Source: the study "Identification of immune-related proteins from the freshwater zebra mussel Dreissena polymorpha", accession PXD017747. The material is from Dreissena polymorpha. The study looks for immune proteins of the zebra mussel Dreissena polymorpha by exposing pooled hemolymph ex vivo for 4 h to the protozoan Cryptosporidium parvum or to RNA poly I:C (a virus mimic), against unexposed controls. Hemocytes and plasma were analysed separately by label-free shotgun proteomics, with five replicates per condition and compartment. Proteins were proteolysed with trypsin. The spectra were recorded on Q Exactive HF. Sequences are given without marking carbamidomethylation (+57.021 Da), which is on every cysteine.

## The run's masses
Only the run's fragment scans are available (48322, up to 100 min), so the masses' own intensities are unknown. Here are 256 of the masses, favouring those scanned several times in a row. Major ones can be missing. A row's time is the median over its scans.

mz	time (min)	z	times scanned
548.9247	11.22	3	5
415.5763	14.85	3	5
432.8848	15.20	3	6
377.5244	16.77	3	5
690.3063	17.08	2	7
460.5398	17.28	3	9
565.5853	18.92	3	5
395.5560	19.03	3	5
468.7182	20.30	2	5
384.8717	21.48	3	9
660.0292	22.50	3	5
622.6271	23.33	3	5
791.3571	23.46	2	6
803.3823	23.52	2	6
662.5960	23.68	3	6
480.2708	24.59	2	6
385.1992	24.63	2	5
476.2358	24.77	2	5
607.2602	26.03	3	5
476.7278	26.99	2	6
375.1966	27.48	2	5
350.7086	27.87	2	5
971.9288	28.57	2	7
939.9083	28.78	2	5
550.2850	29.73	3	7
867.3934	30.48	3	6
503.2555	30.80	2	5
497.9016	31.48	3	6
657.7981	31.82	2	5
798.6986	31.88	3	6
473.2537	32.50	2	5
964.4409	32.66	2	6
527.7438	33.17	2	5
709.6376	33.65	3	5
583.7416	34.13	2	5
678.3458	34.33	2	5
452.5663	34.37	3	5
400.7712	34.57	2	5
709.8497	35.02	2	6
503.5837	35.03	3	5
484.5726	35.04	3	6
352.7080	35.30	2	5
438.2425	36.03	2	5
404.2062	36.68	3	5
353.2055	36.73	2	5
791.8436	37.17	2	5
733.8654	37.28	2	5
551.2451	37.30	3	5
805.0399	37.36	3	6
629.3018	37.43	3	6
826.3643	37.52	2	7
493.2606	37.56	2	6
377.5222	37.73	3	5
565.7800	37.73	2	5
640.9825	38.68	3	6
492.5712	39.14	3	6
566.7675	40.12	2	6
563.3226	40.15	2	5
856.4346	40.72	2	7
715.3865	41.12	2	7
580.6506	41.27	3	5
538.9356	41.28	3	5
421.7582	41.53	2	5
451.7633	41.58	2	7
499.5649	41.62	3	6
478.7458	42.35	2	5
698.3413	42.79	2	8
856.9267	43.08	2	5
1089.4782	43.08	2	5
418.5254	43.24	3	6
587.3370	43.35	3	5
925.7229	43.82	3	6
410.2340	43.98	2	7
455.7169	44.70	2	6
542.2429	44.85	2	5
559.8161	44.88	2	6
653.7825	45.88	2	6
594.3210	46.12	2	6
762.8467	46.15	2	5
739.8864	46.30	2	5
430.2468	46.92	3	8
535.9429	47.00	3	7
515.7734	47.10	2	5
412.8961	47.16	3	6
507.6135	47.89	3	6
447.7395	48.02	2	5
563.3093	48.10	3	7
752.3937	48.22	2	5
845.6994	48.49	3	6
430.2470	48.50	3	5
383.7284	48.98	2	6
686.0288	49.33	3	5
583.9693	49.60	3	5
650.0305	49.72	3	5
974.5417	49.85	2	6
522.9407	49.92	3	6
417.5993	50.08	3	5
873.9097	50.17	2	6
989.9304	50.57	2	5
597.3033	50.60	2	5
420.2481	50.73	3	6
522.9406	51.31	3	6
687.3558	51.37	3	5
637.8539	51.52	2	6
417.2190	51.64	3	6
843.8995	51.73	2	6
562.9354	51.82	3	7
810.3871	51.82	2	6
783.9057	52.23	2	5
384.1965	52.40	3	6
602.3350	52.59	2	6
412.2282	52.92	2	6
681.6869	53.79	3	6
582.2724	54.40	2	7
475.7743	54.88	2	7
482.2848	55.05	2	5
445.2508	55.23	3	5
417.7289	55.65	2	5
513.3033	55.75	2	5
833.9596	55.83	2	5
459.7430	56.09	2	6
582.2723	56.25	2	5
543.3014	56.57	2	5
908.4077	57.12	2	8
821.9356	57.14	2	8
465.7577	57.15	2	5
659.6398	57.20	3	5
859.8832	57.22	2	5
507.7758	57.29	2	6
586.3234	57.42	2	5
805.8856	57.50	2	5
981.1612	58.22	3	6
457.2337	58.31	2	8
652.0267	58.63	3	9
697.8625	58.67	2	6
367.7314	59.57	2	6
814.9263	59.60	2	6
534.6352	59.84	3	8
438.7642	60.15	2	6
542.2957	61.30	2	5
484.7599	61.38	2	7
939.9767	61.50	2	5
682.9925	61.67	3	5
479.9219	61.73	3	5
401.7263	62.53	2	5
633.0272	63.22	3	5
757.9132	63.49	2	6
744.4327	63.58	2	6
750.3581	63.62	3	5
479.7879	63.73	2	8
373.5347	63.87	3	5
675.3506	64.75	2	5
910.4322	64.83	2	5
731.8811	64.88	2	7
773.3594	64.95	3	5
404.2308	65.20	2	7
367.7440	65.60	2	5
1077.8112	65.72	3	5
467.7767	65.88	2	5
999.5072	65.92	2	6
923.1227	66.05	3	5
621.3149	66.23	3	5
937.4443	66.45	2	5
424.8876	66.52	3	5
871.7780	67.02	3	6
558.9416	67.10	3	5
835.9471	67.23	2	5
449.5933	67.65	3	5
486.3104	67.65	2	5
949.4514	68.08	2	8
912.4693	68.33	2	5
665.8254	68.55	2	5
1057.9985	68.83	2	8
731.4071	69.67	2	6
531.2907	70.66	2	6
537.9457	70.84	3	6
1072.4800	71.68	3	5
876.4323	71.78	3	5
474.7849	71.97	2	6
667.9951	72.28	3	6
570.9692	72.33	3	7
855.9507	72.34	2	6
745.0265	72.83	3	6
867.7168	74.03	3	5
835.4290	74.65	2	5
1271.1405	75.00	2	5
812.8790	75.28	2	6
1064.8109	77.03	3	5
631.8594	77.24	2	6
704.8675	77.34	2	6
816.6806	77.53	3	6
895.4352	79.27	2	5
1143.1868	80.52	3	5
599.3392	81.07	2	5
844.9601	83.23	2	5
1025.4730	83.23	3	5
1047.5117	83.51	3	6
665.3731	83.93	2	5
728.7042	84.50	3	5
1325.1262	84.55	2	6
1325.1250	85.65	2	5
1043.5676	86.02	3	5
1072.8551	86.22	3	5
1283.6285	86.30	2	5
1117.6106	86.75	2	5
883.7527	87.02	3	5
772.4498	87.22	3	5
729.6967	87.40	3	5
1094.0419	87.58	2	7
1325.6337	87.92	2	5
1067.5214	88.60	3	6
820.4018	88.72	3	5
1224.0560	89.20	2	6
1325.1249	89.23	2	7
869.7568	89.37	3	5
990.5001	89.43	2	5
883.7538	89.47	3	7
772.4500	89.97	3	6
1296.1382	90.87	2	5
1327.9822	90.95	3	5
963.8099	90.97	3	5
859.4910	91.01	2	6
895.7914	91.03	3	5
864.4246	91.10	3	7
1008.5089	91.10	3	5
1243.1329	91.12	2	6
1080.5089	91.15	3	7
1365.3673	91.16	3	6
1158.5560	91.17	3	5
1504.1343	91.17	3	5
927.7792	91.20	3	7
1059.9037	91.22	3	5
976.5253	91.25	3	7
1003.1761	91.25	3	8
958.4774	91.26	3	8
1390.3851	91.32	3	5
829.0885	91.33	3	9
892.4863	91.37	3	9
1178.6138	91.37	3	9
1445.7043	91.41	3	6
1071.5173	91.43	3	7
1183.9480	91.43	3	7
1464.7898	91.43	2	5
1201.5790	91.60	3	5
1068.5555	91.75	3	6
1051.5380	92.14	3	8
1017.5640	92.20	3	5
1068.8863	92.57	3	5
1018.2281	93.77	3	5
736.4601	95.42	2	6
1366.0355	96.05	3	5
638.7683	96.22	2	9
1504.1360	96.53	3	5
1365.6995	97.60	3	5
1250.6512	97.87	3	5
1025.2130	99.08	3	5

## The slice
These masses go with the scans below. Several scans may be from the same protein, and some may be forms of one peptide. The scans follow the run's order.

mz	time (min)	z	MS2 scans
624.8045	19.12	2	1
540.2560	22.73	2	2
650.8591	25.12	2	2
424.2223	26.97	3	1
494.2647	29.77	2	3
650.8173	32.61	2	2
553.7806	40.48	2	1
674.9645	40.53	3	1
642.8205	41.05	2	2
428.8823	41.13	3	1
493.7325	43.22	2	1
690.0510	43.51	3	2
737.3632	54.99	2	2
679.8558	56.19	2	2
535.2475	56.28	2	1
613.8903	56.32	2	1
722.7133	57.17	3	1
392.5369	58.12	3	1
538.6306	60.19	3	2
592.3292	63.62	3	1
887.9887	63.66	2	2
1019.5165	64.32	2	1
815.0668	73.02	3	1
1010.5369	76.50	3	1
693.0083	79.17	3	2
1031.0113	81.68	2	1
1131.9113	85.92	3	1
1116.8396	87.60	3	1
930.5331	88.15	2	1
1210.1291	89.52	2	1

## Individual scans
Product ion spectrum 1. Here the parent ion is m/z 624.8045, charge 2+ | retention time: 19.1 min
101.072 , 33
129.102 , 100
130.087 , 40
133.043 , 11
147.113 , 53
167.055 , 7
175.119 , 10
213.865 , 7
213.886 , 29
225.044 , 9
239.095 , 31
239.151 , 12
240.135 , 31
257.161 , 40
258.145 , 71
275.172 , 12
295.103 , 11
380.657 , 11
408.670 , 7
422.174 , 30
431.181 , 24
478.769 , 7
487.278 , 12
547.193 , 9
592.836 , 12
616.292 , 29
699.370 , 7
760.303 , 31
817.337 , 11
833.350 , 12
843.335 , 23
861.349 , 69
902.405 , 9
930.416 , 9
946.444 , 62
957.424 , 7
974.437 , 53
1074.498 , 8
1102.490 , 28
Assignments: y1 147.113, y2 275.172, y8²⁺ 487.278, b4 547.193, b6 760.303, b6²⁺ 380.657, b7 861.349, b7²⁺ 431.181, b8 974.437, b9 1102.490, y1-H2O 129.102, y1-NH3 130.087, y2-H2O 257.161, y2-NH3 258.145, y8-NH3²⁺ 478.769, b7-H2O 843.335, b7-H2O²⁺ 422.174, a1 133.043, a8 946.444, a9 1074.498, precursor-NH3²⁺ 616.292, imm(Q) 101.072
Suggested sequence: CDDRVNTLQK - 99%
Protein: MIB/HERC2 domain-containing protein (DPMN_061406, A0A9D4C7D6)

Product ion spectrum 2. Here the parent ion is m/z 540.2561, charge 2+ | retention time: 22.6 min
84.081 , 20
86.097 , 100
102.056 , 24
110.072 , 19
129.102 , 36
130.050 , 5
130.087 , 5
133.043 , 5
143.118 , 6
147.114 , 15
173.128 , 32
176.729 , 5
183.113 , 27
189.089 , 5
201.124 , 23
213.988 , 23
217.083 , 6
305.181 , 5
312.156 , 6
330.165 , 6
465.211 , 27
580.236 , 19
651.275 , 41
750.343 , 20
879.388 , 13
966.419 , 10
Assignments: y1 147.114, y3 305.181, y4 465.211, y5 580.236, y6 651.275, y7 750.343, y8 879.388, y9 966.419, b2 201.124, b3 330.165, y1-H2O 129.102, y1-NH3 130.087, b2-H2O 183.113, b3-H2O 312.156, a2 173.128, internal SE-CO 189.089, internal SE 217.083, imm(K-NH3) 84.081, imm(L/I) 86.097, imm(E) 102.056, imm(C(cam)) 133.043
Suggested sequence: LSEVADCSAK - 99%
Protein: Uncharacterized protein (DPMN_092321, A0A9D4R0W2)

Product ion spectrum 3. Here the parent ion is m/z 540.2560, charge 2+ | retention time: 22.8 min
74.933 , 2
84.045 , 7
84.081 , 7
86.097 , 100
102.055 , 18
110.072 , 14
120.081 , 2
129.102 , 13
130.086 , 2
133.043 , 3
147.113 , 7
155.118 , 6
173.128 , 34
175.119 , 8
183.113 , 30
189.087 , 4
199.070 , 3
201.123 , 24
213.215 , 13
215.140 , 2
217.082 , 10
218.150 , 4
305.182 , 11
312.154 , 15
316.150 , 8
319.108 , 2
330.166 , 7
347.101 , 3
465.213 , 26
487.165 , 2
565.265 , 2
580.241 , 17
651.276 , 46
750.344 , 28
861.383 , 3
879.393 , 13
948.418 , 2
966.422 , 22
The same precursor as scan 2 and at about the same time. The peaks in common include that scan's y1, y3, y4, y5, y6, y7, y8 and y9.
Assignments: y1 147.113, y2 218.150, y3 305.182, y4 465.213, y5 580.241, y6 651.276, y7 750.344, y8 879.393, y9 966.422, b2 201.123, b3 330.166, y1-H2O 129.102, y1-NH3 130.086, y8-H2O 861.383, b2-H2O 183.113, b3-H2O 312.154, a2 173.128, internal SE-CO 189.087, internal SE-H2O 199.070, internal SE 217.082, internal SEV 316.150, internal CSA 319.108, internal ADC 347.101, imm(E-H2O) 84.045, imm(K-NH3) 84.081, imm(L/I) 86.097, imm(E) 102.055, imm(C(cam)) 133.043
Suggested sequence: LSEVADCSAK - 99%
Protein: Uncharacterized protein (DPMN_092321, A0A9D4R0W2)

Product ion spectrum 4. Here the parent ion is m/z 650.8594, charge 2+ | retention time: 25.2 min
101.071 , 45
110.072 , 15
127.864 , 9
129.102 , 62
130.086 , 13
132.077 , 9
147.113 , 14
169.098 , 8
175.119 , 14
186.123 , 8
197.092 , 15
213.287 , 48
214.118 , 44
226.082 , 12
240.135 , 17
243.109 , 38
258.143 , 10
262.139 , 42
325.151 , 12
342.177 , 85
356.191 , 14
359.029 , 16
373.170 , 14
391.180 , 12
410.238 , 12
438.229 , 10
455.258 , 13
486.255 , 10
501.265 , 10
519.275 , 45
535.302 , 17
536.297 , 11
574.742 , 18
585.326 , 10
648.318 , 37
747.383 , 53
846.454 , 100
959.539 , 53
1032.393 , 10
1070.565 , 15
Assignments: y1 147.113, y2 262.139, y3 391.180, y4 519.275, y5 648.318, y6 747.383, y7 846.454, y8 959.539, b2 214.118, b3 342.177, b4 455.258, y1-H2O 129.102, y1-NH3 130.086, y3-H2O 373.170, y4-H2O 501.265, y9-NH3 1070.565, y9-H2O²⁺ 535.302, b2-NH3 197.092, b3-NH3 325.151, b4-NH3 438.229, a2 186.123, internal EK-H2O 240.135, internal NQ 243.109, internal EK 258.143, internal NQL 356.191, internal VEKE 486.255, imm(Q) 101.071
Suggested sequence: VNQLVVEKEDK - 99%
Protein: MIB/HERC2 domain-containing protein (DPMN_061406, A0A9D4C7D6)

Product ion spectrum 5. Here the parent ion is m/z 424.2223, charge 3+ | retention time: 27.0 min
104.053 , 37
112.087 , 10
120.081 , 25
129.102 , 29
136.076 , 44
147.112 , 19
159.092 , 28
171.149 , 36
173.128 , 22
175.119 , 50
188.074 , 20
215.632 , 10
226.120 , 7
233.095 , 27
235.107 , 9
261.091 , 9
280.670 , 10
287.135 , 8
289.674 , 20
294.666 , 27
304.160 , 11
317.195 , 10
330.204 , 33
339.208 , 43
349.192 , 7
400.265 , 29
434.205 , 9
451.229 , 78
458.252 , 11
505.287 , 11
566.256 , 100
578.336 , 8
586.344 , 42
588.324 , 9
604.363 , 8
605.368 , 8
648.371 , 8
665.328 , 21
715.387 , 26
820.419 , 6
Assignments: y1 175.119, y2 304.160, y3 451.229, y3²⁺ 226.120, y4 566.256, y5 665.328, b4 505.287, y2-NH3 287.135, y3-NH3 434.205, b3-H2O²⁺ 215.632, b5-H2O 588.324, b5-H2O²⁺ 294.666, imm(R-NH3) 112.087, imm(F) 120.081, imm(Y) 136.076
Suggested sequence: RKYGTVDFER - 99%
Protein: Fibrinogen C-terminal domain-containing protein (DPMN_055730, A0A9D4CR96)

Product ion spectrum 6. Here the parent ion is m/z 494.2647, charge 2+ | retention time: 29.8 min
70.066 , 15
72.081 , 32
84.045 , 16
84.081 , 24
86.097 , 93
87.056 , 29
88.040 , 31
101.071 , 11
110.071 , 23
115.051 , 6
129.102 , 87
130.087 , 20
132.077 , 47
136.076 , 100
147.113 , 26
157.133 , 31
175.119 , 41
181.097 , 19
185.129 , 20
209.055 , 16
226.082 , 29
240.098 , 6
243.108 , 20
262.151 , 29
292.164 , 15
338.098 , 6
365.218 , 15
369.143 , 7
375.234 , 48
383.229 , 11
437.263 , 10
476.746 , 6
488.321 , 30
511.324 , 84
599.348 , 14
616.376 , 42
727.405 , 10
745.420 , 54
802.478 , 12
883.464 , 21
Assignments: y1 175.119, y2 262.151, y3 375.234, y4 488.321, y5 616.376, y6 745.420, b2 243.108, y5-NH3 599.348, y6-H2O 727.405, b2-NH3 226.082, a1 87.056, imm(E-H2O) 84.045, imm(L/I) 86.097, imm(Q) 101.071
Suggested sequence: NQEQILSR - 98%
Protein: Uncharacterized protein (DPMN_092321, A0A9D4R0W2)

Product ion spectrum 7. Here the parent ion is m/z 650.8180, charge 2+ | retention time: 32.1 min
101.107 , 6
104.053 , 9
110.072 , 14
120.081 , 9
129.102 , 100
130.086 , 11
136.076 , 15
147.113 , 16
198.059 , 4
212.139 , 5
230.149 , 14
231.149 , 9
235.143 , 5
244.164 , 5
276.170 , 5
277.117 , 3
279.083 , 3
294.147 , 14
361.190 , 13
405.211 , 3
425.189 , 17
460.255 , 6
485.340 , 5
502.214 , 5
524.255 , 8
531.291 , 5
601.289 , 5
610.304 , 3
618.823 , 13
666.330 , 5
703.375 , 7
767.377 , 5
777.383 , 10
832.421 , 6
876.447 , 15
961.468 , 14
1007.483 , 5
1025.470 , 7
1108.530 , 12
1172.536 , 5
Assignments: y1 147.113, y2 294.147, y3 425.189, y4 524.255, y6 666.330, y7 767.377, y9 1025.470, y10 1172.536, b2 276.170, b3 405.211, b7 777.383, b8 876.447, b9 1007.483, y1-H2O 129.102, y1-NH3 130.086, y2-CH4SO 230.149, y2-NH3 277.117, y3-CH4SO 361.190, y4-CH4SO 460.255, y5-CH4SO 531.291, y7-CH4SO 703.375, y8-CH4SO 832.421, y9-CH4SO 961.468, y10-CH4SO 1108.530, a1 101.107, imm(M) 104.053, imm(F) 120.081
Suggested sequence: KFEETAAVMM[Oxidation]K - 99%
Protein: MIB/HERC2 domain-containing protein (DPMN_061406, A0A9D4C7D6)

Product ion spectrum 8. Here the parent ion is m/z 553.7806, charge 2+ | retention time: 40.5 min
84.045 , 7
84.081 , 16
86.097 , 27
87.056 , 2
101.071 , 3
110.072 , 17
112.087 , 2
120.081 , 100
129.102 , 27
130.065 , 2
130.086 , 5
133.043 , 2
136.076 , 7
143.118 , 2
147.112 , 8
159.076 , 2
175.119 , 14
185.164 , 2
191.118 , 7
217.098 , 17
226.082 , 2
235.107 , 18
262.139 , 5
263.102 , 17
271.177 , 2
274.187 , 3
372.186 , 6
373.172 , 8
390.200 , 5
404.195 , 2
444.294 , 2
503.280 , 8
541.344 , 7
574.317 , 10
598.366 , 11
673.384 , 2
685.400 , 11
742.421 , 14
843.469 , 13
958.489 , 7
Assignments: y1 147.112, y2 262.139, y3 390.200, y4 503.280, y5 574.317, y6 673.384, b2 263.102, y1-H2O 129.102, y1-NH3 130.086, y3-H2O 372.186, y3-NH3 373.172, a2 235.107, imm(Q-NH3) 84.045, imm(K-NH3) 84.081, imm(L/I) 86.097, imm(N) 87.056, imm(Q) 101.071, imm(F) 120.081
Suggested sequence: FDGNVALQDK - 90%
Protein: Alpha-macroglobulin-like TED domain-containing protein (DPMN_108718, A0A9D4K911)

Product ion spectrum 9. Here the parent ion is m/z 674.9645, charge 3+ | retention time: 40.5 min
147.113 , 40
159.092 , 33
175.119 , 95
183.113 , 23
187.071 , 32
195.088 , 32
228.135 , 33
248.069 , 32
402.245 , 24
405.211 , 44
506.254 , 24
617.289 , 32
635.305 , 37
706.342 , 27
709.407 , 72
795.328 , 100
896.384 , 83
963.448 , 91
Assignments: y1 147.113, y4 405.211, y5 506.254, y6 635.305, y7 795.328, y8 896.384, b6 706.342, b9 963.448, y6-H2O 617.289, internal GE 187.071
Suggested sequence: KVDDTFAGEYTCETSNGK with an M+1 precursor - 90%
Protein: Ig-like domain-containing protein (DPMN_147830, A0A9D4J3B0)

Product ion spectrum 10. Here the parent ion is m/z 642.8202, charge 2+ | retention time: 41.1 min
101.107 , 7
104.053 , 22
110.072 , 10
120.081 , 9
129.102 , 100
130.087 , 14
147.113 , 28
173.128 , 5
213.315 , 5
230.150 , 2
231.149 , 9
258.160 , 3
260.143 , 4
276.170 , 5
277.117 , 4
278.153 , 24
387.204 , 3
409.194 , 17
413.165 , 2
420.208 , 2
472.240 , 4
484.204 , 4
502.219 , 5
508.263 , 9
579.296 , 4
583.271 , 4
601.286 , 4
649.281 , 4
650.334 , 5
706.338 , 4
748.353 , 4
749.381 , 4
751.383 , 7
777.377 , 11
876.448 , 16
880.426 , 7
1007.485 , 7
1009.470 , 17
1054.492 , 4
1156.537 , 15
Relative to scan 7, this peptide measures about 16.00 Da lighter. Shared peaks include scan 7's b2, b7, b8, b9 and y1. Shifted by that mass: scan 7's y2 to 278.153, y3 to 409.194, y4 to 508.263, y6 to 650.334, y7 to 751.383.
Assignments: y1 147.113, y2 278.153, y3 409.194, y4 508.263, y5 579.296, y6 650.334, y7 751.383, y8 880.426, y9 1009.470, y10 1156.537, b2 276.170, b6 706.338, b7 777.377, b8 876.448, b9 1007.485, y1-H2O 129.102, y1-NH3 130.087, y2-H2O 260.143, b2-H2O 258.160, b3-H2O 387.204, a1 101.107, a7 749.381, internal FE 277.117, imm(M) 104.053, imm(F) 120.081
Suggested sequence: KFEETAAVMMK - 99%
Protein: MIB/HERC2 domain-containing protein (DPMN_061406, A0A9D4C7D6)

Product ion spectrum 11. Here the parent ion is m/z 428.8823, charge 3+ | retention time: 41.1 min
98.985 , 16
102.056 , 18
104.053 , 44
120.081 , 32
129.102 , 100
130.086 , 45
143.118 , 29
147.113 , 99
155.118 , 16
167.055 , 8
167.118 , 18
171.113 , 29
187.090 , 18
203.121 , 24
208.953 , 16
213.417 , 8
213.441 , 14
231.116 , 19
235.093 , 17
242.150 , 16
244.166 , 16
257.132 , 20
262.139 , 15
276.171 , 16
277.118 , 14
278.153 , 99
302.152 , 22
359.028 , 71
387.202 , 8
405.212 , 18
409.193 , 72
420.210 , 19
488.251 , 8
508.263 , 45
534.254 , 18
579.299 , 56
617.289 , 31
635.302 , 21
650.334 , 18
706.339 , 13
The same neutral mass as scan 10, in a different charge state and at about the same time. The peaks in common include scan 10's b2, b6, y1, y2, y3, y4, y5 and y6.
Assignments: y1 147.113, y2 278.153, y3 409.193, y4 508.263, y5 579.299, y6 650.334, b2 276.171, b3 405.212, b4 534.254, b5 635.302, b6 706.339, y1-H2O 129.102, y1-NH3 130.086, b3-H2O 387.202, b5-H2O 617.289, internal AV-CO 143.118, internal AV 171.113, internal VM-CO 203.121, internal VM 231.116, internal AAV 242.150, internal FE 277.118, internal AVM 302.152, imm(E) 102.056, imm(M) 104.053, imm(F) 120.081
Suggested sequence: KFEETAAVMMK - 99%
Protein: MIB/HERC2 domain-containing protein (DPMN_061406, A0A9D4C7D6)

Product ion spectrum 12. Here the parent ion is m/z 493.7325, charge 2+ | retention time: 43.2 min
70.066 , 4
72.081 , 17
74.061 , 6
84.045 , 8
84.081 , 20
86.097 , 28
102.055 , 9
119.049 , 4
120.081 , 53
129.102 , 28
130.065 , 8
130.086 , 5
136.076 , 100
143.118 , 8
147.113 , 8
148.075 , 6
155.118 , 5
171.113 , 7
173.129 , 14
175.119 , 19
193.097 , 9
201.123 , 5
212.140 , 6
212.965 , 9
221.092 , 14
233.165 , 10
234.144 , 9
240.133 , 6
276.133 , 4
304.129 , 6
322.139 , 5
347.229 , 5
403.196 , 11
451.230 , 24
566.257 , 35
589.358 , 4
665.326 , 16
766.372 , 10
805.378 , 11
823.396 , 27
Against scan 5, the neutral mass is about 284.19 Da lighter. Recurring here: scan 5's y1, y3, y4 and y5. Moved by the same mass: that scan's b4 to 221.092 (b2 here).
Assignments: y1 175.119, y3 451.230, y4 566.257, y5 665.326, y6 766.372, y7 823.396, b2 221.092, b3 322.139, y7-H2O 805.378, b3-H2O 304.129, b4-H2O 403.196, a2 193.097, internal TV-CO 173.129, internal TV 201.123, imm(V) 72.081, imm(T) 74.061, imm(E-H2O) 84.045, imm(E) 102.055, imm(F) 120.081, imm(Y) 136.076
Suggested sequence: YGTVDFER - 99%
Protein: Fibrinogen C-terminal domain-containing protein (DPMN_055730, A0A9D4CR96)

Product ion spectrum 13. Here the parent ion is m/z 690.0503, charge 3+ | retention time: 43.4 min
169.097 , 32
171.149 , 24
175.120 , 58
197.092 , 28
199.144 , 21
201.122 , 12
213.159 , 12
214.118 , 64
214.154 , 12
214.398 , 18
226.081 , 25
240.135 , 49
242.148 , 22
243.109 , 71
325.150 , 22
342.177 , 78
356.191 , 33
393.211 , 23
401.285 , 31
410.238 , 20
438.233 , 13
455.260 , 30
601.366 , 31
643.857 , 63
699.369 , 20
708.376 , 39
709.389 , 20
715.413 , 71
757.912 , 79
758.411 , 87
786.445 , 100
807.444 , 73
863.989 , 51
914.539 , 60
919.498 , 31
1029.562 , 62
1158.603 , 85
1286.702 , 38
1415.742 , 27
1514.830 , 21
Compared with scan 4, the neutral mass is about 767.42 Da heavier. Recurring here: that scan's b2, b3 and b4. Moved by the same mass: scan 4's y1 to 914.539 (y8 here), y2 to 1029.562 (y9 here), y3 to 1158.603 (y10 here), y4 to 1286.702 (y11 here), y5 to 1415.742 (y12 here).
Assignments: y1 175.120, y3 401.285, y5 601.366, y6 715.413, y7 786.445, y8 914.539, y9 1029.562, y10 1158.603, y11 1286.702, y11²⁺ 643.857, y12 1415.742, y12²⁺ 708.376, y13 1514.830, y13²⁺ 757.912, y14²⁺ 807.444, y15²⁺ 863.989, b2 214.118, b3 342.177, b4 455.260, y12-H2O²⁺ 699.369, y16-NH3²⁺ 919.498, b2-NH3 197.092, b3-NH3 325.150, b4-NH3 438.233, internal VV-CO 171.149, internal VV 199.144, internal LV 213.159, internal QL-CO 214.154, internal QL 242.148, internal NQ 243.109, internal NQL 356.191, y13²⁺ 13C 758.411
Suggested sequence: VNQLVVEKEDKANAELLR - 99%
Protein: MIB/HERC2 domain-containing protein (DPMN_061406, A0A9D4C7D6)

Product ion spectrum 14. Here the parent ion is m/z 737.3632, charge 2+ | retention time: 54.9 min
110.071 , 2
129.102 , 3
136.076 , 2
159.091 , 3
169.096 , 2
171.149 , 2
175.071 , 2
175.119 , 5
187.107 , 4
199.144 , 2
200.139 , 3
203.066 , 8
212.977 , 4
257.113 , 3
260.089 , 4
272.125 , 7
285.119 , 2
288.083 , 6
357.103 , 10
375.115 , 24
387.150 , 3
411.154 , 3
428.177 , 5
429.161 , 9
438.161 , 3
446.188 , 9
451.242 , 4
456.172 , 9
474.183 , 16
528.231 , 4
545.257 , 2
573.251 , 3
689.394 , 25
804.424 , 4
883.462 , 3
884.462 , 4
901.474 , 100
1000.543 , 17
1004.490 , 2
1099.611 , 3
Assignments: y1 175.119, y7 689.394, y8 804.424, y9 901.474, y9²⁺ 451.242, y10 1000.543, y11 1099.611, b2 203.066, b3 260.089, b4 375.115, b5 474.183, b6 573.251, y9-H2O 883.462, b4-H2O 357.103, b5-H2O 456.172, a2 175.071, a5 446.188, a6 545.257, internal SV-H2O 169.096, internal VV-CO 171.149, internal SV 187.107, internal VV 199.144, internal GDV 272.125, internal DGD 288.083, internal DGDV 387.150
Suggested sequence: SDGDVVPDGSSVLAR - 75%; other - 25%

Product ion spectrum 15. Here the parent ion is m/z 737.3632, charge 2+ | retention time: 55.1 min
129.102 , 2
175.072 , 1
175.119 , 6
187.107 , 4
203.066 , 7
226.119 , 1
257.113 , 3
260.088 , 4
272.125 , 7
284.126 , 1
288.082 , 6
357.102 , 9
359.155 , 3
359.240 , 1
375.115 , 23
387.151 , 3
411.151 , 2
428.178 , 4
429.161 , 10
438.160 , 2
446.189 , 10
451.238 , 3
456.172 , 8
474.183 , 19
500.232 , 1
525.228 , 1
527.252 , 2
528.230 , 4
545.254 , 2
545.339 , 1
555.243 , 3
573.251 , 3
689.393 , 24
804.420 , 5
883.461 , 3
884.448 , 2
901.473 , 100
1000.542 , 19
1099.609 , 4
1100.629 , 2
Assignments: y1 175.119, y3 359.240, y5 545.339, y7 689.393, y8 804.420, y9 901.473, y9²⁺ 451.238, y10 1000.542, y11 1099.609, b2 203.066, b3 260.088, b4 375.115, b5 474.183, b6 573.251, y9-H2O 883.461, y9-NH3 884.448, b4-H2O 357.102, b5-H2O 456.172, b6-H2O 555.243, a2 175.072, a5 446.189, a6 545.254, internal SV 187.107, internal GDV 272.125, internal DGD 288.082, internal DGDV 387.151
Suggested sequence: SDGDVVPDGSSVLAR - 75%; other - 25%

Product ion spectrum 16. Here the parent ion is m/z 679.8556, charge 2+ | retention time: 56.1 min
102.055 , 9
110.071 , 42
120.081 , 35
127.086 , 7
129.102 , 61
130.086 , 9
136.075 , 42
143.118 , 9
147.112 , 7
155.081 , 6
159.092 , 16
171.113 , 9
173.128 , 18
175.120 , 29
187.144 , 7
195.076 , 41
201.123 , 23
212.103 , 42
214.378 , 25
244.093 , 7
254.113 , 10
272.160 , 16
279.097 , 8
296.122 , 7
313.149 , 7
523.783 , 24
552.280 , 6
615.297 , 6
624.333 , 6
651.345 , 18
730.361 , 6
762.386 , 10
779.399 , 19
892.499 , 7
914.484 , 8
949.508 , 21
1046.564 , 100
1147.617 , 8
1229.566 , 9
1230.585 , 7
Assignments: y1 175.120, y4 552.280, y5 651.345, y6 779.399, y7 892.499, y8 949.508, y9 1046.564, y9²⁺ 523.783, y10 1147.617, b2 212.103, b3 313.149, y6-NH3 762.386, b2-NH3 195.076, b3-NH3 296.122, internal PG-CO 127.086, internal GL-CO 143.118, internal PG 155.081, internal GL 171.113, internal PGLQVE 624.333, imm(E) 102.055, imm(F) 120.081
Suggested sequence: NPTPGLQVETFR - 99%
Protein: Laminin subunit gamma-1 (DPMN_151624, A0A9D4J6N7)

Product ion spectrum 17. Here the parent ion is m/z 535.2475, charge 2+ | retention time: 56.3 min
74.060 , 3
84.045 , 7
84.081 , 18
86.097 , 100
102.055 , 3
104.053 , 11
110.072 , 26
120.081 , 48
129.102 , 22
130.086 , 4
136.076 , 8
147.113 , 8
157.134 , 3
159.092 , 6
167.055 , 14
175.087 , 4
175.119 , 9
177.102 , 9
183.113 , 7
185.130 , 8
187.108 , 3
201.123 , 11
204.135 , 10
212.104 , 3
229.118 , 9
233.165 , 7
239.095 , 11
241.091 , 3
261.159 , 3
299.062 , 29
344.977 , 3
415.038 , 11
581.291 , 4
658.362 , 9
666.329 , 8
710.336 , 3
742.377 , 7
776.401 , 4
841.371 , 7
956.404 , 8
Assignments: y1 147.113, y2 204.135, y5 581.291, y6 710.336, y7 841.371, y8 956.404, b2 229.118, y1-H2O 129.102, y1-NH3 130.086, y2-NH3 187.108, a2 201.123, imm(T) 74.060, imm(E-H2O) 84.045, imm(K-NH3) 84.081, imm(L/I) 86.097, imm(E) 102.055, imm(M) 104.053, imm(F) 120.081
Suggested sequence: IDMETFEGK - 99%
Protein: Fibrinogen C-terminal domain-containing protein (DPMN_055730, A0A9D4CR96) (or a close relative)

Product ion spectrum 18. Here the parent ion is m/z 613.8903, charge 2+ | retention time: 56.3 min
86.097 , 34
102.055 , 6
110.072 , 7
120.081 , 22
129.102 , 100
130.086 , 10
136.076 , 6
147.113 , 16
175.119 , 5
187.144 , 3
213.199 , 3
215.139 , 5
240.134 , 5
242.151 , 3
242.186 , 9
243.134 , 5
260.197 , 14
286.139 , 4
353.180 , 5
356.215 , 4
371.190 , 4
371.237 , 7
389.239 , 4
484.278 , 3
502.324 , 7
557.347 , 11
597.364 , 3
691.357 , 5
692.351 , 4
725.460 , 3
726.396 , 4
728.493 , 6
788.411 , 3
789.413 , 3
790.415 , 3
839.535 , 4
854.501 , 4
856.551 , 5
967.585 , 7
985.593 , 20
Assignments: y1 147.113, y2 260.197, y3 389.239, y4 502.324, y6 728.493, y7 856.551, y8 985.593, y9²⁺ 557.347, b2 242.186, b6 725.460, b8 967.585, y1-H2O 129.102, y1-NH3 130.086, internal EQL-H2O 353.180, internal LLE 356.215, internal EQL 371.190, internal EQLL 484.278, imm(L/I) 86.097, imm(E) 102.055
Suggested sequence: IKEQLLLEIK - 99%
Protein: Fibrinogen C-terminal domain-containing protein (DPMN_055730, A0A9D4CR96)

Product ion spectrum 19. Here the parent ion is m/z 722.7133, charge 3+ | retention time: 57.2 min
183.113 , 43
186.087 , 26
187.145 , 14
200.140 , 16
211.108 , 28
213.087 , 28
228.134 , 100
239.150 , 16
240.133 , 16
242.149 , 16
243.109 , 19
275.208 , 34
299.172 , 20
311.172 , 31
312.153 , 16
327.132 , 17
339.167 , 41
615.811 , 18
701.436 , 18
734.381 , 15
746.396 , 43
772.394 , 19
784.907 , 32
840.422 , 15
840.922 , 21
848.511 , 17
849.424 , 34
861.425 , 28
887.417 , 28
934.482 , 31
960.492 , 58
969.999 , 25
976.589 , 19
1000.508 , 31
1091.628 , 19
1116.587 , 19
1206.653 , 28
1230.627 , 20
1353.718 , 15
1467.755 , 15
Assignments: y2 275.208, y6 701.436, y7 848.511, y8 976.589, y9 1091.628, y10 1206.653, y11 1353.718, y12 1467.755, y12²⁺ 734.381, y13²⁺ 784.907, y14²⁺ 849.424, y16²⁺ 934.482, y17²⁺ 969.999, b2 228.134, b3 299.172, b9 960.492, y14-H2O²⁺ 840.422, y14-NH3²⁺ 840.922, b2-NH3 211.108, b4-NH3 339.167, a2 200.140, internal NA 186.087, internal LQ 242.149, internal NAG 243.109
Suggested sequence: LNAGIETNFDDKFNALQKK - 99%
Protein: MIB/HERC2 domain-containing protein (DPMN_061406, A0A9D4C7D6)

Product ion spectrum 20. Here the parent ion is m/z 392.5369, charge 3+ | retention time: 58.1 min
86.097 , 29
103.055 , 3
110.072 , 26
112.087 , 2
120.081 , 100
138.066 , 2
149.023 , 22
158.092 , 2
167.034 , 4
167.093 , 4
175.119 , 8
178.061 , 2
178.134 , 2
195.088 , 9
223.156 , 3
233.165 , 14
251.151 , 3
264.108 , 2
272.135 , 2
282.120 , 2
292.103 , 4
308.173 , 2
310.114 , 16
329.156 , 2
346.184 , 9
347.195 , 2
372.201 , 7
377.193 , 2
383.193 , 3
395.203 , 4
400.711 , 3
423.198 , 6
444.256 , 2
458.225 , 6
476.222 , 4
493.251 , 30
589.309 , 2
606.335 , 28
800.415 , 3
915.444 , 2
Assignments: y1 175.119, y3 346.184, y4 493.251, y5 606.335, y6²⁺ 372.201, y7 800.415, y7²⁺ 400.711, y8 915.444, y8²⁺ 458.225, y1-NH3 158.092, y2-NH3 272.135, y3-NH3 329.156, y4-NH3 476.222, y5-NH3 589.309, a2 233.165, internal GH-CO 167.093, internal GH 195.088, internal HL-CO 223.156, internal HL 251.151, internal GHL 308.173, internal DGH 310.114, internal LDGH 423.198, imm(L/I) 86.097, imm(H) 110.072, imm(R-NH3) 112.087, imm(F) 120.081
Suggested sequence: FLDGHLFGNR - 99%
Protein: Fibrinogen C-terminal domain-containing protein (DPMN_055730, A0A9D4CR96)

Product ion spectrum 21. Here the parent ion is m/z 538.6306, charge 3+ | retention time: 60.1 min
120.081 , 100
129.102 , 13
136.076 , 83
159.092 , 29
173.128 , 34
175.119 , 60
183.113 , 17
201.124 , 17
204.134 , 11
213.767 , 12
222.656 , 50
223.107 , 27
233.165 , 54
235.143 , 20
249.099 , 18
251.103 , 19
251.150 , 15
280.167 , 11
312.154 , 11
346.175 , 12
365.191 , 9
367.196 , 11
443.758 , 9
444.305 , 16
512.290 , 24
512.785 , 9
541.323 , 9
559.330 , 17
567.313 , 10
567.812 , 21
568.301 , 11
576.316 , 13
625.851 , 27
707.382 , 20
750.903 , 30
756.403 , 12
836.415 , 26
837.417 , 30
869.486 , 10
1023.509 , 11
Assignments: y1 175.119, y3 444.305, y3²⁺ 222.656, y4 559.330, y4²⁺ 280.167, y7²⁺ 443.758, y8²⁺ 512.290, y9²⁺ 576.316, y10²⁺ 625.851, y11²⁺ 707.382, y12²⁺ 750.903, b2 201.124, y4-H2O 541.323, y6-NH3 756.403, y7-NH3 869.486, y9-H2O²⁺ 567.313, b2-H2O 183.113, b3-H2O 346.175, a2 173.128, internal SY-CO 223.107, internal SY 251.103, internal HI 251.150, internal VQH 365.191, imm(Y) 136.076
Suggested sequence: LSYVQHIVDDLRR - 99%
Protein: Fibrinogen C-terminal domain-containing protein (DPMN_055730, A0A9D4CR96)

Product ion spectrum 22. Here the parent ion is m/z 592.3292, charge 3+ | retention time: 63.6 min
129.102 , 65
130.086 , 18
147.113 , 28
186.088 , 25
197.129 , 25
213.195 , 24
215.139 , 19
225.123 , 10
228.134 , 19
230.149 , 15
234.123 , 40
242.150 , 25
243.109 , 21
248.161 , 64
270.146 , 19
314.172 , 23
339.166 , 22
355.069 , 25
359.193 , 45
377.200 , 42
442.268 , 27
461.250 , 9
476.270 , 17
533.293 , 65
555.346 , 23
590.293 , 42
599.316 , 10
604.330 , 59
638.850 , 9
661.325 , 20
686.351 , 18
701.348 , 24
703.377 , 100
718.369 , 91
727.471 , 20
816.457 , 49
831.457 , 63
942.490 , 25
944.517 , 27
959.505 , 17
Assignments: y1 147.113, y2 248.161, y3 377.200, y4 476.270, y5 533.293, y6 604.330, y7 718.369, y8 831.457, y9 959.505, b4 461.250, b5 590.293, b6 703.377, b7 816.457, b8 944.517, y1-H2O 129.102, y1-NH3 130.086, y2-H2O 230.149, y3-H2O 359.193, y7-NH3 701.348, y9-NH3 942.490, b6-NH3 686.351, a2 234.123, internal NA 186.088, internal LN 228.134, internal LQ 242.150, internal NAG 243.109, internal AEL 314.172, internal KAEL 442.268
Suggested sequence: NFKAELLQLNAGVETK - 99%
Protein: MIB/HERC2 domain-containing protein (DPMN_061406, A0A9D4C7D6)

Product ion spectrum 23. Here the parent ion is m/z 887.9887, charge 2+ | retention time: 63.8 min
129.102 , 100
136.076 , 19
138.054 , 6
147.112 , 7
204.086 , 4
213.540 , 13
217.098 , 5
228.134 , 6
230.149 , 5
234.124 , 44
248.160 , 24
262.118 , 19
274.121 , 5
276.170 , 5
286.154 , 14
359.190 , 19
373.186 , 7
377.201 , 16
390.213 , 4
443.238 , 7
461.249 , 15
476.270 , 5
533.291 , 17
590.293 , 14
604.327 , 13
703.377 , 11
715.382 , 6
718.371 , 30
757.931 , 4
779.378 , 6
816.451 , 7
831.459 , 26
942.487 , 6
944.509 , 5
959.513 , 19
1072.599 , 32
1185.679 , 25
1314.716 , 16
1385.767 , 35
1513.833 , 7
The same neutral mass as scan 22, at another charge and at about the same time. The peaks in common include that scan's y2, y3, y4, y5, y6, y7, y8 and y9.
Assignments: y1 147.112, y2 248.160, y3 377.201, y4 476.270, y5 533.291, y6 604.327, y7 718.371, y8 831.459, y9 959.513, y10 1072.599, y11 1185.679, y12 1314.716, y13 1385.767, b2 262.118, b3 390.213, b4 461.249, b5 590.293, b6 703.377, b7 816.451, b8 944.509, y1-H2O 129.102, y2-H2O 230.149, y3-H2O 359.190, y9-NH3 942.487, b3-NH3 373.186, b4-H2O 443.238, a2 234.124, internal LN 228.134, internal FK 276.170
Suggested sequence: NFKAELLQLNAGVETK - 99%
Protein: MIB/HERC2 domain-containing protein (DPMN_061406, A0A9D4C7D6)

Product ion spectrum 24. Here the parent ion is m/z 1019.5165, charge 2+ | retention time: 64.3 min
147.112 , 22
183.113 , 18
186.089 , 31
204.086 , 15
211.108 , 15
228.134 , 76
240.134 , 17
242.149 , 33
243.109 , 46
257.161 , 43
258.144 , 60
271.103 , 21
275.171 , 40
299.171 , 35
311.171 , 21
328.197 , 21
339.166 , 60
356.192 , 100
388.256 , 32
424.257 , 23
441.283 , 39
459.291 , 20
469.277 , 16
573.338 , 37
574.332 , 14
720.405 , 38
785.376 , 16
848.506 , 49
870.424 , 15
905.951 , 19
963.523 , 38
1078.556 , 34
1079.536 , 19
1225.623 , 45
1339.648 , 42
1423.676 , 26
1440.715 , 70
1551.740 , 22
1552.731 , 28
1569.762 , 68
Relative to scan 19, the neutral mass is about 128.10 Da lighter. The peaks in common include scan 19's b2 and b3. Moved by the same mass: that scan's y2 to 147.112 (y1 here), y6 to 573.338 (y5 here), y7 to 720.405 (y6 here), y8 to 848.506 (y7 here), y9 to 963.523 (y8 here).
Assignments: y1 147.112, y2 275.171, y3 388.256, y4 459.291, y5 573.338, y6 720.405, y7 848.506, y8 963.523, y9 1078.556, y10 1225.623, y11 1339.648, y12 1440.715, y13 1569.762, y13²⁺ 785.376, y15²⁺ 870.424, y16²⁺ 905.951, b2 228.134, b3 299.171, b4 356.192, b5 469.277, y2-H2O 257.161, y2-NH3 258.144, y4-H2O 441.283, y12-NH3 1423.676, y13-H2O 1551.740, y13-NH3 1552.731, b2-NH3 211.108, b4-NH3 339.166, a4 328.197, internal NA 186.089, internal LQ 242.149, internal NAG 243.109
Suggested sequence: LNAGIETNFDDKFNALQK - 99%
Protein: MIB/HERC2 domain-containing protein (DPMN_061406, A0A9D4C7D6)

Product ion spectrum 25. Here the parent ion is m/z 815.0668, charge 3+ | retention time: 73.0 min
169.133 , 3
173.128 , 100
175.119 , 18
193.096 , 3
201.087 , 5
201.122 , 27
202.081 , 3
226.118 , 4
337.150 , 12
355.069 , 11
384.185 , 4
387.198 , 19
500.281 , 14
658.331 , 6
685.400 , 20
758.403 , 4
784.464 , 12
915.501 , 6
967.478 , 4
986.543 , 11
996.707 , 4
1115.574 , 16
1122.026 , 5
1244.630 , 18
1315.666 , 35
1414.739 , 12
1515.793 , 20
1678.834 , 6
Assignments: y1 175.119, y3 387.198, y4 500.281, y6 685.400, y7 784.464, y8 915.501, y9 986.543, y10 1115.574, y11 1244.630, y12 1315.666, y12²⁺ 658.331, y13 1414.739, y14 1515.793, y14²⁺ 758.403, y15 1678.834, y21²⁺ 1122.026, b2 201.122, b5-H2O 384.185, a2 173.128, internal AE 201.087, internal SGG 202.081
Suggested sequence: TVSGGYAEYTVAEEAMVGKLPDR - 99%
Protein: Enoyl reductase (ER) domain-containing protein (DPMN_156160, A0A9D4FQ72)

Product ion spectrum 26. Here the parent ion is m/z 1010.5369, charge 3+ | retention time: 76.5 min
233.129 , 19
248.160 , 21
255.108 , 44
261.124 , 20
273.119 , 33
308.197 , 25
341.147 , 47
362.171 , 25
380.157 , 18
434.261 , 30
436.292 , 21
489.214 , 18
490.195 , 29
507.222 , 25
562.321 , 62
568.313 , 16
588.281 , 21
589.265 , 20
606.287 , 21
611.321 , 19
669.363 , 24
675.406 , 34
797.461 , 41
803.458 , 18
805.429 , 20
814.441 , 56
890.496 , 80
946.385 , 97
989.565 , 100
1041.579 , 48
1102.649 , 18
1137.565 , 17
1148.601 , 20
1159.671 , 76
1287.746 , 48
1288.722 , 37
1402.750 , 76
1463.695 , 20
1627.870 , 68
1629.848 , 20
Assignments: y2 248.160, y4 434.261, y6 562.321, y7 675.406, y8 803.458, y9 890.496, y10 989.565, y11 1102.649, y12 1159.671, y14 1287.746, y24²⁺ 1148.601, b3 273.119, b5 507.222, b6 606.287, b10 1041.579, b13 1402.750, b16 1627.870, b16²⁺ 814.441, y27-H2O²⁺ 1288.722, b3-H2O 255.108, b5-H2O 489.214, b5-NH3 490.195, b6-H2O 588.281, b6-NH3 589.265, b16-H2O²⁺ 805.429, internal PY-CO 233.129, internal PY 261.124, internal PPL 308.197, internal PGAD 341.147, internal PYT 362.171, internal KPPL 436.292, internal PPLPY 568.313, internal PPLPYT 669.363
Suggested sequence: NGTYAVKPPLPYTPGADGAGIVSQIGASVTK - 99%
Protein: Enoyl reductase (ER) domain-containing protein (DPMN_156160, A0A9D4FQ72)

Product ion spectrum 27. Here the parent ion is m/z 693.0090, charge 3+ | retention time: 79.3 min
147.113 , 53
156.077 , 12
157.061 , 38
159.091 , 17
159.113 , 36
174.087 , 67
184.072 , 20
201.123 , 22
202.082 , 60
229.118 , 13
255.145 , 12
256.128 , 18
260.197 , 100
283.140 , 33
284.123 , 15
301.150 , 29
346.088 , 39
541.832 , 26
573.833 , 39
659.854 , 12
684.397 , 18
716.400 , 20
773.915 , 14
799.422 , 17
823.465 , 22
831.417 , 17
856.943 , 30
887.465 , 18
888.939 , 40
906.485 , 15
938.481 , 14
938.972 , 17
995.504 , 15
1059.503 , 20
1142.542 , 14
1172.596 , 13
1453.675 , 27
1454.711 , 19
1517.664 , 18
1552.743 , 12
Assignments: y1 147.113, y2 260.197, y9²⁺ 573.833, y11²⁺ 659.854, y12²⁺ 716.400, y13²⁺ 773.915, y14²⁺ 831.417, y15²⁺ 888.939, y16²⁺ 938.481, b2 202.082, b3 301.150, y9-CH4SO²⁺ 541.832, y12-CH4SO²⁺ 684.397, y14-CH4SO²⁺ 799.422, y15-CH4SO²⁺ 856.943, b2-H2O 184.072, b3-H2O 283.140, b3-NH3 284.123, a2 174.087, internal DI-CO 201.123, internal DI 229.118, internal DDD 346.088
Suggested sequence: NSVDDDIGDIRLEIM[Oxidation]DLK - 99%
Protein: a variant or close relative of MIB/HERC2 domain-containing protein (DPMN_061406, A0A9D4C7D6)

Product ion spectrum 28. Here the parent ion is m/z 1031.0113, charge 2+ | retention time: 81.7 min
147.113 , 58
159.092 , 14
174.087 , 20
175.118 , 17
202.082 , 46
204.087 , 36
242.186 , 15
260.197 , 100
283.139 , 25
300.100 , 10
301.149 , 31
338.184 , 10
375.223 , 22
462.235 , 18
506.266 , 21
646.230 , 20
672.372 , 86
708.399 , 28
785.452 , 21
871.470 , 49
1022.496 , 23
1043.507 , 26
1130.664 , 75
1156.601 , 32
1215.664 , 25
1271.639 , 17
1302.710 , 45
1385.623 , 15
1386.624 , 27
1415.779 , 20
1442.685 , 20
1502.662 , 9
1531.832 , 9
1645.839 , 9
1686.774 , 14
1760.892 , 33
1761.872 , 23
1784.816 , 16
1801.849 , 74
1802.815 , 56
Compared with scan 27, the neutral mass is about 16.00 Da lighter. Shared peaks include scan 27's b2, b3, y1 and y2. Shifted by that mass, divided by the ion's charge: scan 27's y12²⁺ to 708.399.
Assignments: y1 147.113, y2 260.197, y3 375.223, y4 506.266, y9 1130.664, y11 1302.710, y12 1415.779, y12²⁺ 708.399, y14 1645.839, y15 1760.892, b2 202.082, b3 301.149, b6 646.230, b13 1442.685, b15 1686.774, b16 1801.849, y2-H2O 242.186, b3-H2O 283.139, b16-NH3 1784.816, a2 174.087, precursor-NH3²⁺ 1022.496
Suggested sequence: NSVDDDIGDIRLEIMDLK - 99%
Protein: a variant or close relative of MIB/HERC2 domain-containing protein (DPMN_061406, A0A9D4C7D6)

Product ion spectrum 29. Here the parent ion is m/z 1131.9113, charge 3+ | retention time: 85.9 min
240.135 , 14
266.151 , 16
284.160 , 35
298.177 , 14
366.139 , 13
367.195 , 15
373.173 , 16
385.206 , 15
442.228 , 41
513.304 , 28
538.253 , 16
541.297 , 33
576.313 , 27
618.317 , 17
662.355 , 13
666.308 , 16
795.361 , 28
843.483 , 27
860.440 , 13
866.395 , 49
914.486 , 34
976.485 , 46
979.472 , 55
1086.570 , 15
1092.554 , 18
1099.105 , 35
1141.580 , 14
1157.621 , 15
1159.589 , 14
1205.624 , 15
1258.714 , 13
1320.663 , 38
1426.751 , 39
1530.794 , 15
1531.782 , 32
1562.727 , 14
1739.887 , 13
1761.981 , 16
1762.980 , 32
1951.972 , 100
Assignments: no assignments
Suggested sequence: unknown

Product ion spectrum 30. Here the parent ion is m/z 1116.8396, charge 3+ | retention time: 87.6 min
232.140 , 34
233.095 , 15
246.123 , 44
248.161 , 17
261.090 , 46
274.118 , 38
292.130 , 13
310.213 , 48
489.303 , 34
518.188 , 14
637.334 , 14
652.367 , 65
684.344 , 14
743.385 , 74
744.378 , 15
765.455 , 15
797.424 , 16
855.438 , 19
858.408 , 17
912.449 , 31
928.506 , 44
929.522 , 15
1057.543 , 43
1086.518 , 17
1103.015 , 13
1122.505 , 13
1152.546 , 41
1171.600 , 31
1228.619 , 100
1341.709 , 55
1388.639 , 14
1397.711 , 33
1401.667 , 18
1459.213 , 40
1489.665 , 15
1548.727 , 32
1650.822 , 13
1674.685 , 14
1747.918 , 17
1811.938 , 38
Assignments: y2 248.161, y4 489.303, y5 652.367, y6 765.455, y7 928.506, y9 1171.600, y10 1228.619, y11 1341.709, b2 274.118, b4 518.188, a2 246.123, internal YQ 292.130
Suggested sequence: SWDEYKAGFGDMNGDFWLGNEYLYQLTK with an M+1 precursor - 75%; SWDEYKAGFGDMN[Deamidated]GDFWLGNEYLYQLTK - 15%
Deamidation and a 13C precursor both add about 1 Da.
Protein: a variant or close relative of Fibrinogen C-terminal domain-containing protein (DPMN_055730, A0A9D4CR96)

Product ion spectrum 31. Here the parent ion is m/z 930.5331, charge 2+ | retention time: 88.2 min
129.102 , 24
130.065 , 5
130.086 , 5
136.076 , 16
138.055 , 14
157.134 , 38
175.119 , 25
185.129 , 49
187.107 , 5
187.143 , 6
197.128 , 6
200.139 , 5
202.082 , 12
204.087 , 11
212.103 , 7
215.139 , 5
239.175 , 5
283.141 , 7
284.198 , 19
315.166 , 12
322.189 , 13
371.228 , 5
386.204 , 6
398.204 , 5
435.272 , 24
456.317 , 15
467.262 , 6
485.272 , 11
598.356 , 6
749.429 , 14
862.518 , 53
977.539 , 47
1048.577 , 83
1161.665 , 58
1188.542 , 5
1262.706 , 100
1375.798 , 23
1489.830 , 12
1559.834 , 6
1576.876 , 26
Assignments: y1 175.119, y2 322.189, y3 435.272, y6 749.429, y7 862.518, y8 977.539, y9 1048.577, y10 1161.665, y11 1262.706, y12 1375.798, y13 1489.830, y14 1576.876, b2 185.129, b3 284.198, b4 371.228, b5 485.272, b6 598.356, y14-NH3 1559.834, b5-H2O 467.262, a2 157.134, internal VS 187.107, internal LT-CO 187.143, internal LT-H2O 197.128, internal SN 202.082, internal LT 215.139, internal SNL 315.166
Suggested sequence: AIVSNLTLADLNTVLFR - 99%
Protein: Glycogen debranching enzyme central domain-containing protein (DPMN_157307, A0A9D4EHU5)

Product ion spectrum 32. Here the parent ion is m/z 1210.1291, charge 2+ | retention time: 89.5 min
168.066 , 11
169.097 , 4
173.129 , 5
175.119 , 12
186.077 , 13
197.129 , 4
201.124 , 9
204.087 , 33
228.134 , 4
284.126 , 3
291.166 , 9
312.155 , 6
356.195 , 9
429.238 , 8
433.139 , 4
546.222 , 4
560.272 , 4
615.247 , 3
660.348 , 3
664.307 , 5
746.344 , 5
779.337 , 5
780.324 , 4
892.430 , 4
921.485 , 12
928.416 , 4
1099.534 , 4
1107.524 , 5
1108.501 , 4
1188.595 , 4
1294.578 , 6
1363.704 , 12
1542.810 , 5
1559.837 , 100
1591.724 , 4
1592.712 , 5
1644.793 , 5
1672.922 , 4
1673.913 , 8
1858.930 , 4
Assignments: y1 175.119, y7 921.485, y11 1363.704, y13 1559.837, y14 1672.922, b2 201.124, b4 429.238, b5 560.272, b7 746.344, y13-NH3 1542.810, a2 173.129, internal PV 197.129, internal NL 228.134, internal NQI 356.195, internal DMGE 433.139, y14 13C 1673.913
Suggested sequence: SLIDMGEIPVSNQIGYNLLWR with an M+1 precursor - 90%
Protein: NADP-dependent oxidoreductase domain-containing protein (DPMN_057833, A0A9D4HCP2)

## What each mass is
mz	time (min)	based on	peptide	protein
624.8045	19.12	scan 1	CDDRVNTLQK	MIB/HERC2 domain-containing protein (A0A9D4C7D6)
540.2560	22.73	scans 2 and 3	LSEVADCSAK	Uncharacterized protein (A0A9D4R0W2)
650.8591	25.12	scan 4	VNQLVVEKEDK	MIB/HERC2 domain-containing protein (A0A9D4C7D6)
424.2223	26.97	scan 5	RKYGTVDFER	Fibrinogen C-terminal domain-containing protein (A0A9D4CR96)
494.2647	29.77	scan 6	NQEQILSR	Uncharacterized protein (A0A9D4R0W2)
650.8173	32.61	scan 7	KFEETAAVMM[Oxidation]K	MIB/HERC2 domain-containing protein (A0A9D4C7D6)
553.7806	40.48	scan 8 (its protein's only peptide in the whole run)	FDGNVALQDK	Alpha-macroglobulin-like TED domain-containing protein (A0A9D4K911) (rests on one peptide)
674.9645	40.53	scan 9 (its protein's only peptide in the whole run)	KVDDTFAGEYTCETSNGK with an M+1 precursor	Ig-like domain-containing protein (A0A9D4J3B0) (rests on one peptide)
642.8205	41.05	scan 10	KFEETAAVMMK	MIB/HERC2 domain-containing protein (A0A9D4C7D6)
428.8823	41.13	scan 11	KFEETAAVMMK	MIB/HERC2 domain-containing protein (A0A9D4C7D6)
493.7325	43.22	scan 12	YGTVDFER	Fibrinogen C-terminal domain-containing protein (A0A9D4CR96)
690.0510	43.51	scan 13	VNQLVVEKEDKANAELLR	MIB/HERC2 domain-containing protein (A0A9D4C7D6)
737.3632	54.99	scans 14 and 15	SDGDVVPDGSSVLAR (uncertain)	-
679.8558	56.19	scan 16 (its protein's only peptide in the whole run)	NPTPGLQVETFR	Laminin subunit gamma-1 (A0A9D4J6N7) (rests on one peptide)
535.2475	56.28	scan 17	IDMETFEGK	Fibrinogen C-terminal domain-containing protein (A0A9D4CR96) (or a close relative)
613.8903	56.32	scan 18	IKEQLLLEIK	Fibrinogen C-terminal domain-containing protein (A0A9D4CR96)
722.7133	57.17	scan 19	LNAGIETNFDDKFNALQKK	MIB/HERC2 domain-containing protein (A0A9D4C7D6)
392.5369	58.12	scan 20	FLDGHLFGNR	Fibrinogen C-terminal domain-containing protein (A0A9D4CR96)
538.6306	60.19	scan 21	LSYVQHIVDDLRR	Fibrinogen C-terminal domain-containing protein (A0A9D4CR96)
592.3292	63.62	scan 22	NFKAELLQLNAGVETK	MIB/HERC2 domain-containing protein (A0A9D4C7D6)
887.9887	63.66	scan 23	NFKAELLQLNAGVETK	MIB/HERC2 domain-containing protein (A0A9D4C7D6)
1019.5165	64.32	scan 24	LNAGIETNFDDKFNALQK	MIB/HERC2 domain-containing protein (A0A9D4C7D6)
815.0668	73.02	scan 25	TVSGGYAEYTVAEEAMVGKLPDR	Enoyl reductase (ER) domain-containing protein (A0A9D4FQ72)
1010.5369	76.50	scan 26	NGTYAVKPPLPYTPGADGAGIVSQIGASVTK	Enoyl reductase (ER) domain-containing protein (A0A9D4FQ72)
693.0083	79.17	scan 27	NSVDDDIGDIRLEIM[Oxidation]DLK	a variant or close relative of MIB/HERC2 domain-containing protein (A0A9D4C7D6)
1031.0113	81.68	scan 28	NSVDDDIGDIRLEIMDLK	a variant or close relative of MIB/HERC2 domain-containing protein (A0A9D4C7D6)
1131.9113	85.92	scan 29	unknown	-
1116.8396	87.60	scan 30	SWDEYKAGFGDMNGDFWLGNEYLYQLTK with an M+1 precursor (uncertain)	a variant or close relative of Fibrinogen C-terminal domain-containing protein (A0A9D4CR96)
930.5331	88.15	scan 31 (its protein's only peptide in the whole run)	AIVSNLTLADLNTVLFR	Glycogen debranching enzyme central domain-containing protein (A0A9D4EHU5) (rests on one peptide)
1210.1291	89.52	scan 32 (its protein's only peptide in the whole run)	SLIDMGEIPVSNQIGYNLLWR with an M+1 precursor	NADP-dependent oxidoreductase domain-containing protein (A0A9D4HCP2) (rests on one peptide)

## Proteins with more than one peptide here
- Scans 1, 4, 7, 10, 11, 13, 19, 22, 23, 24, 27 and 28: 8 peptides of MIB/HERC2 domain-containing protein (DPMN_061406, A0A9D4C7D6) or of its close relatives.
- Scans 2, 3 and 6: 2 peptides of Uncharacterized protein (DPMN_092321, A0A9D4R0W2). These scans cover residues 73-82 and 133-140 of its 250 residues.
- Scans 5, 12, 17, 18, 20, 21 and 30: 7 peptides of Fibrinogen C-terminal domain-containing protein (DPMN_055730, A0A9D4CR96) or of its close relatives.
- Scans 25 and 26: 2 peptides of Enoyl reductase (ER) domain-containing protein (DPMN_156160, A0A9D4FQ72). These scans cover residues 55-85 and 97-119 of its 330 residues.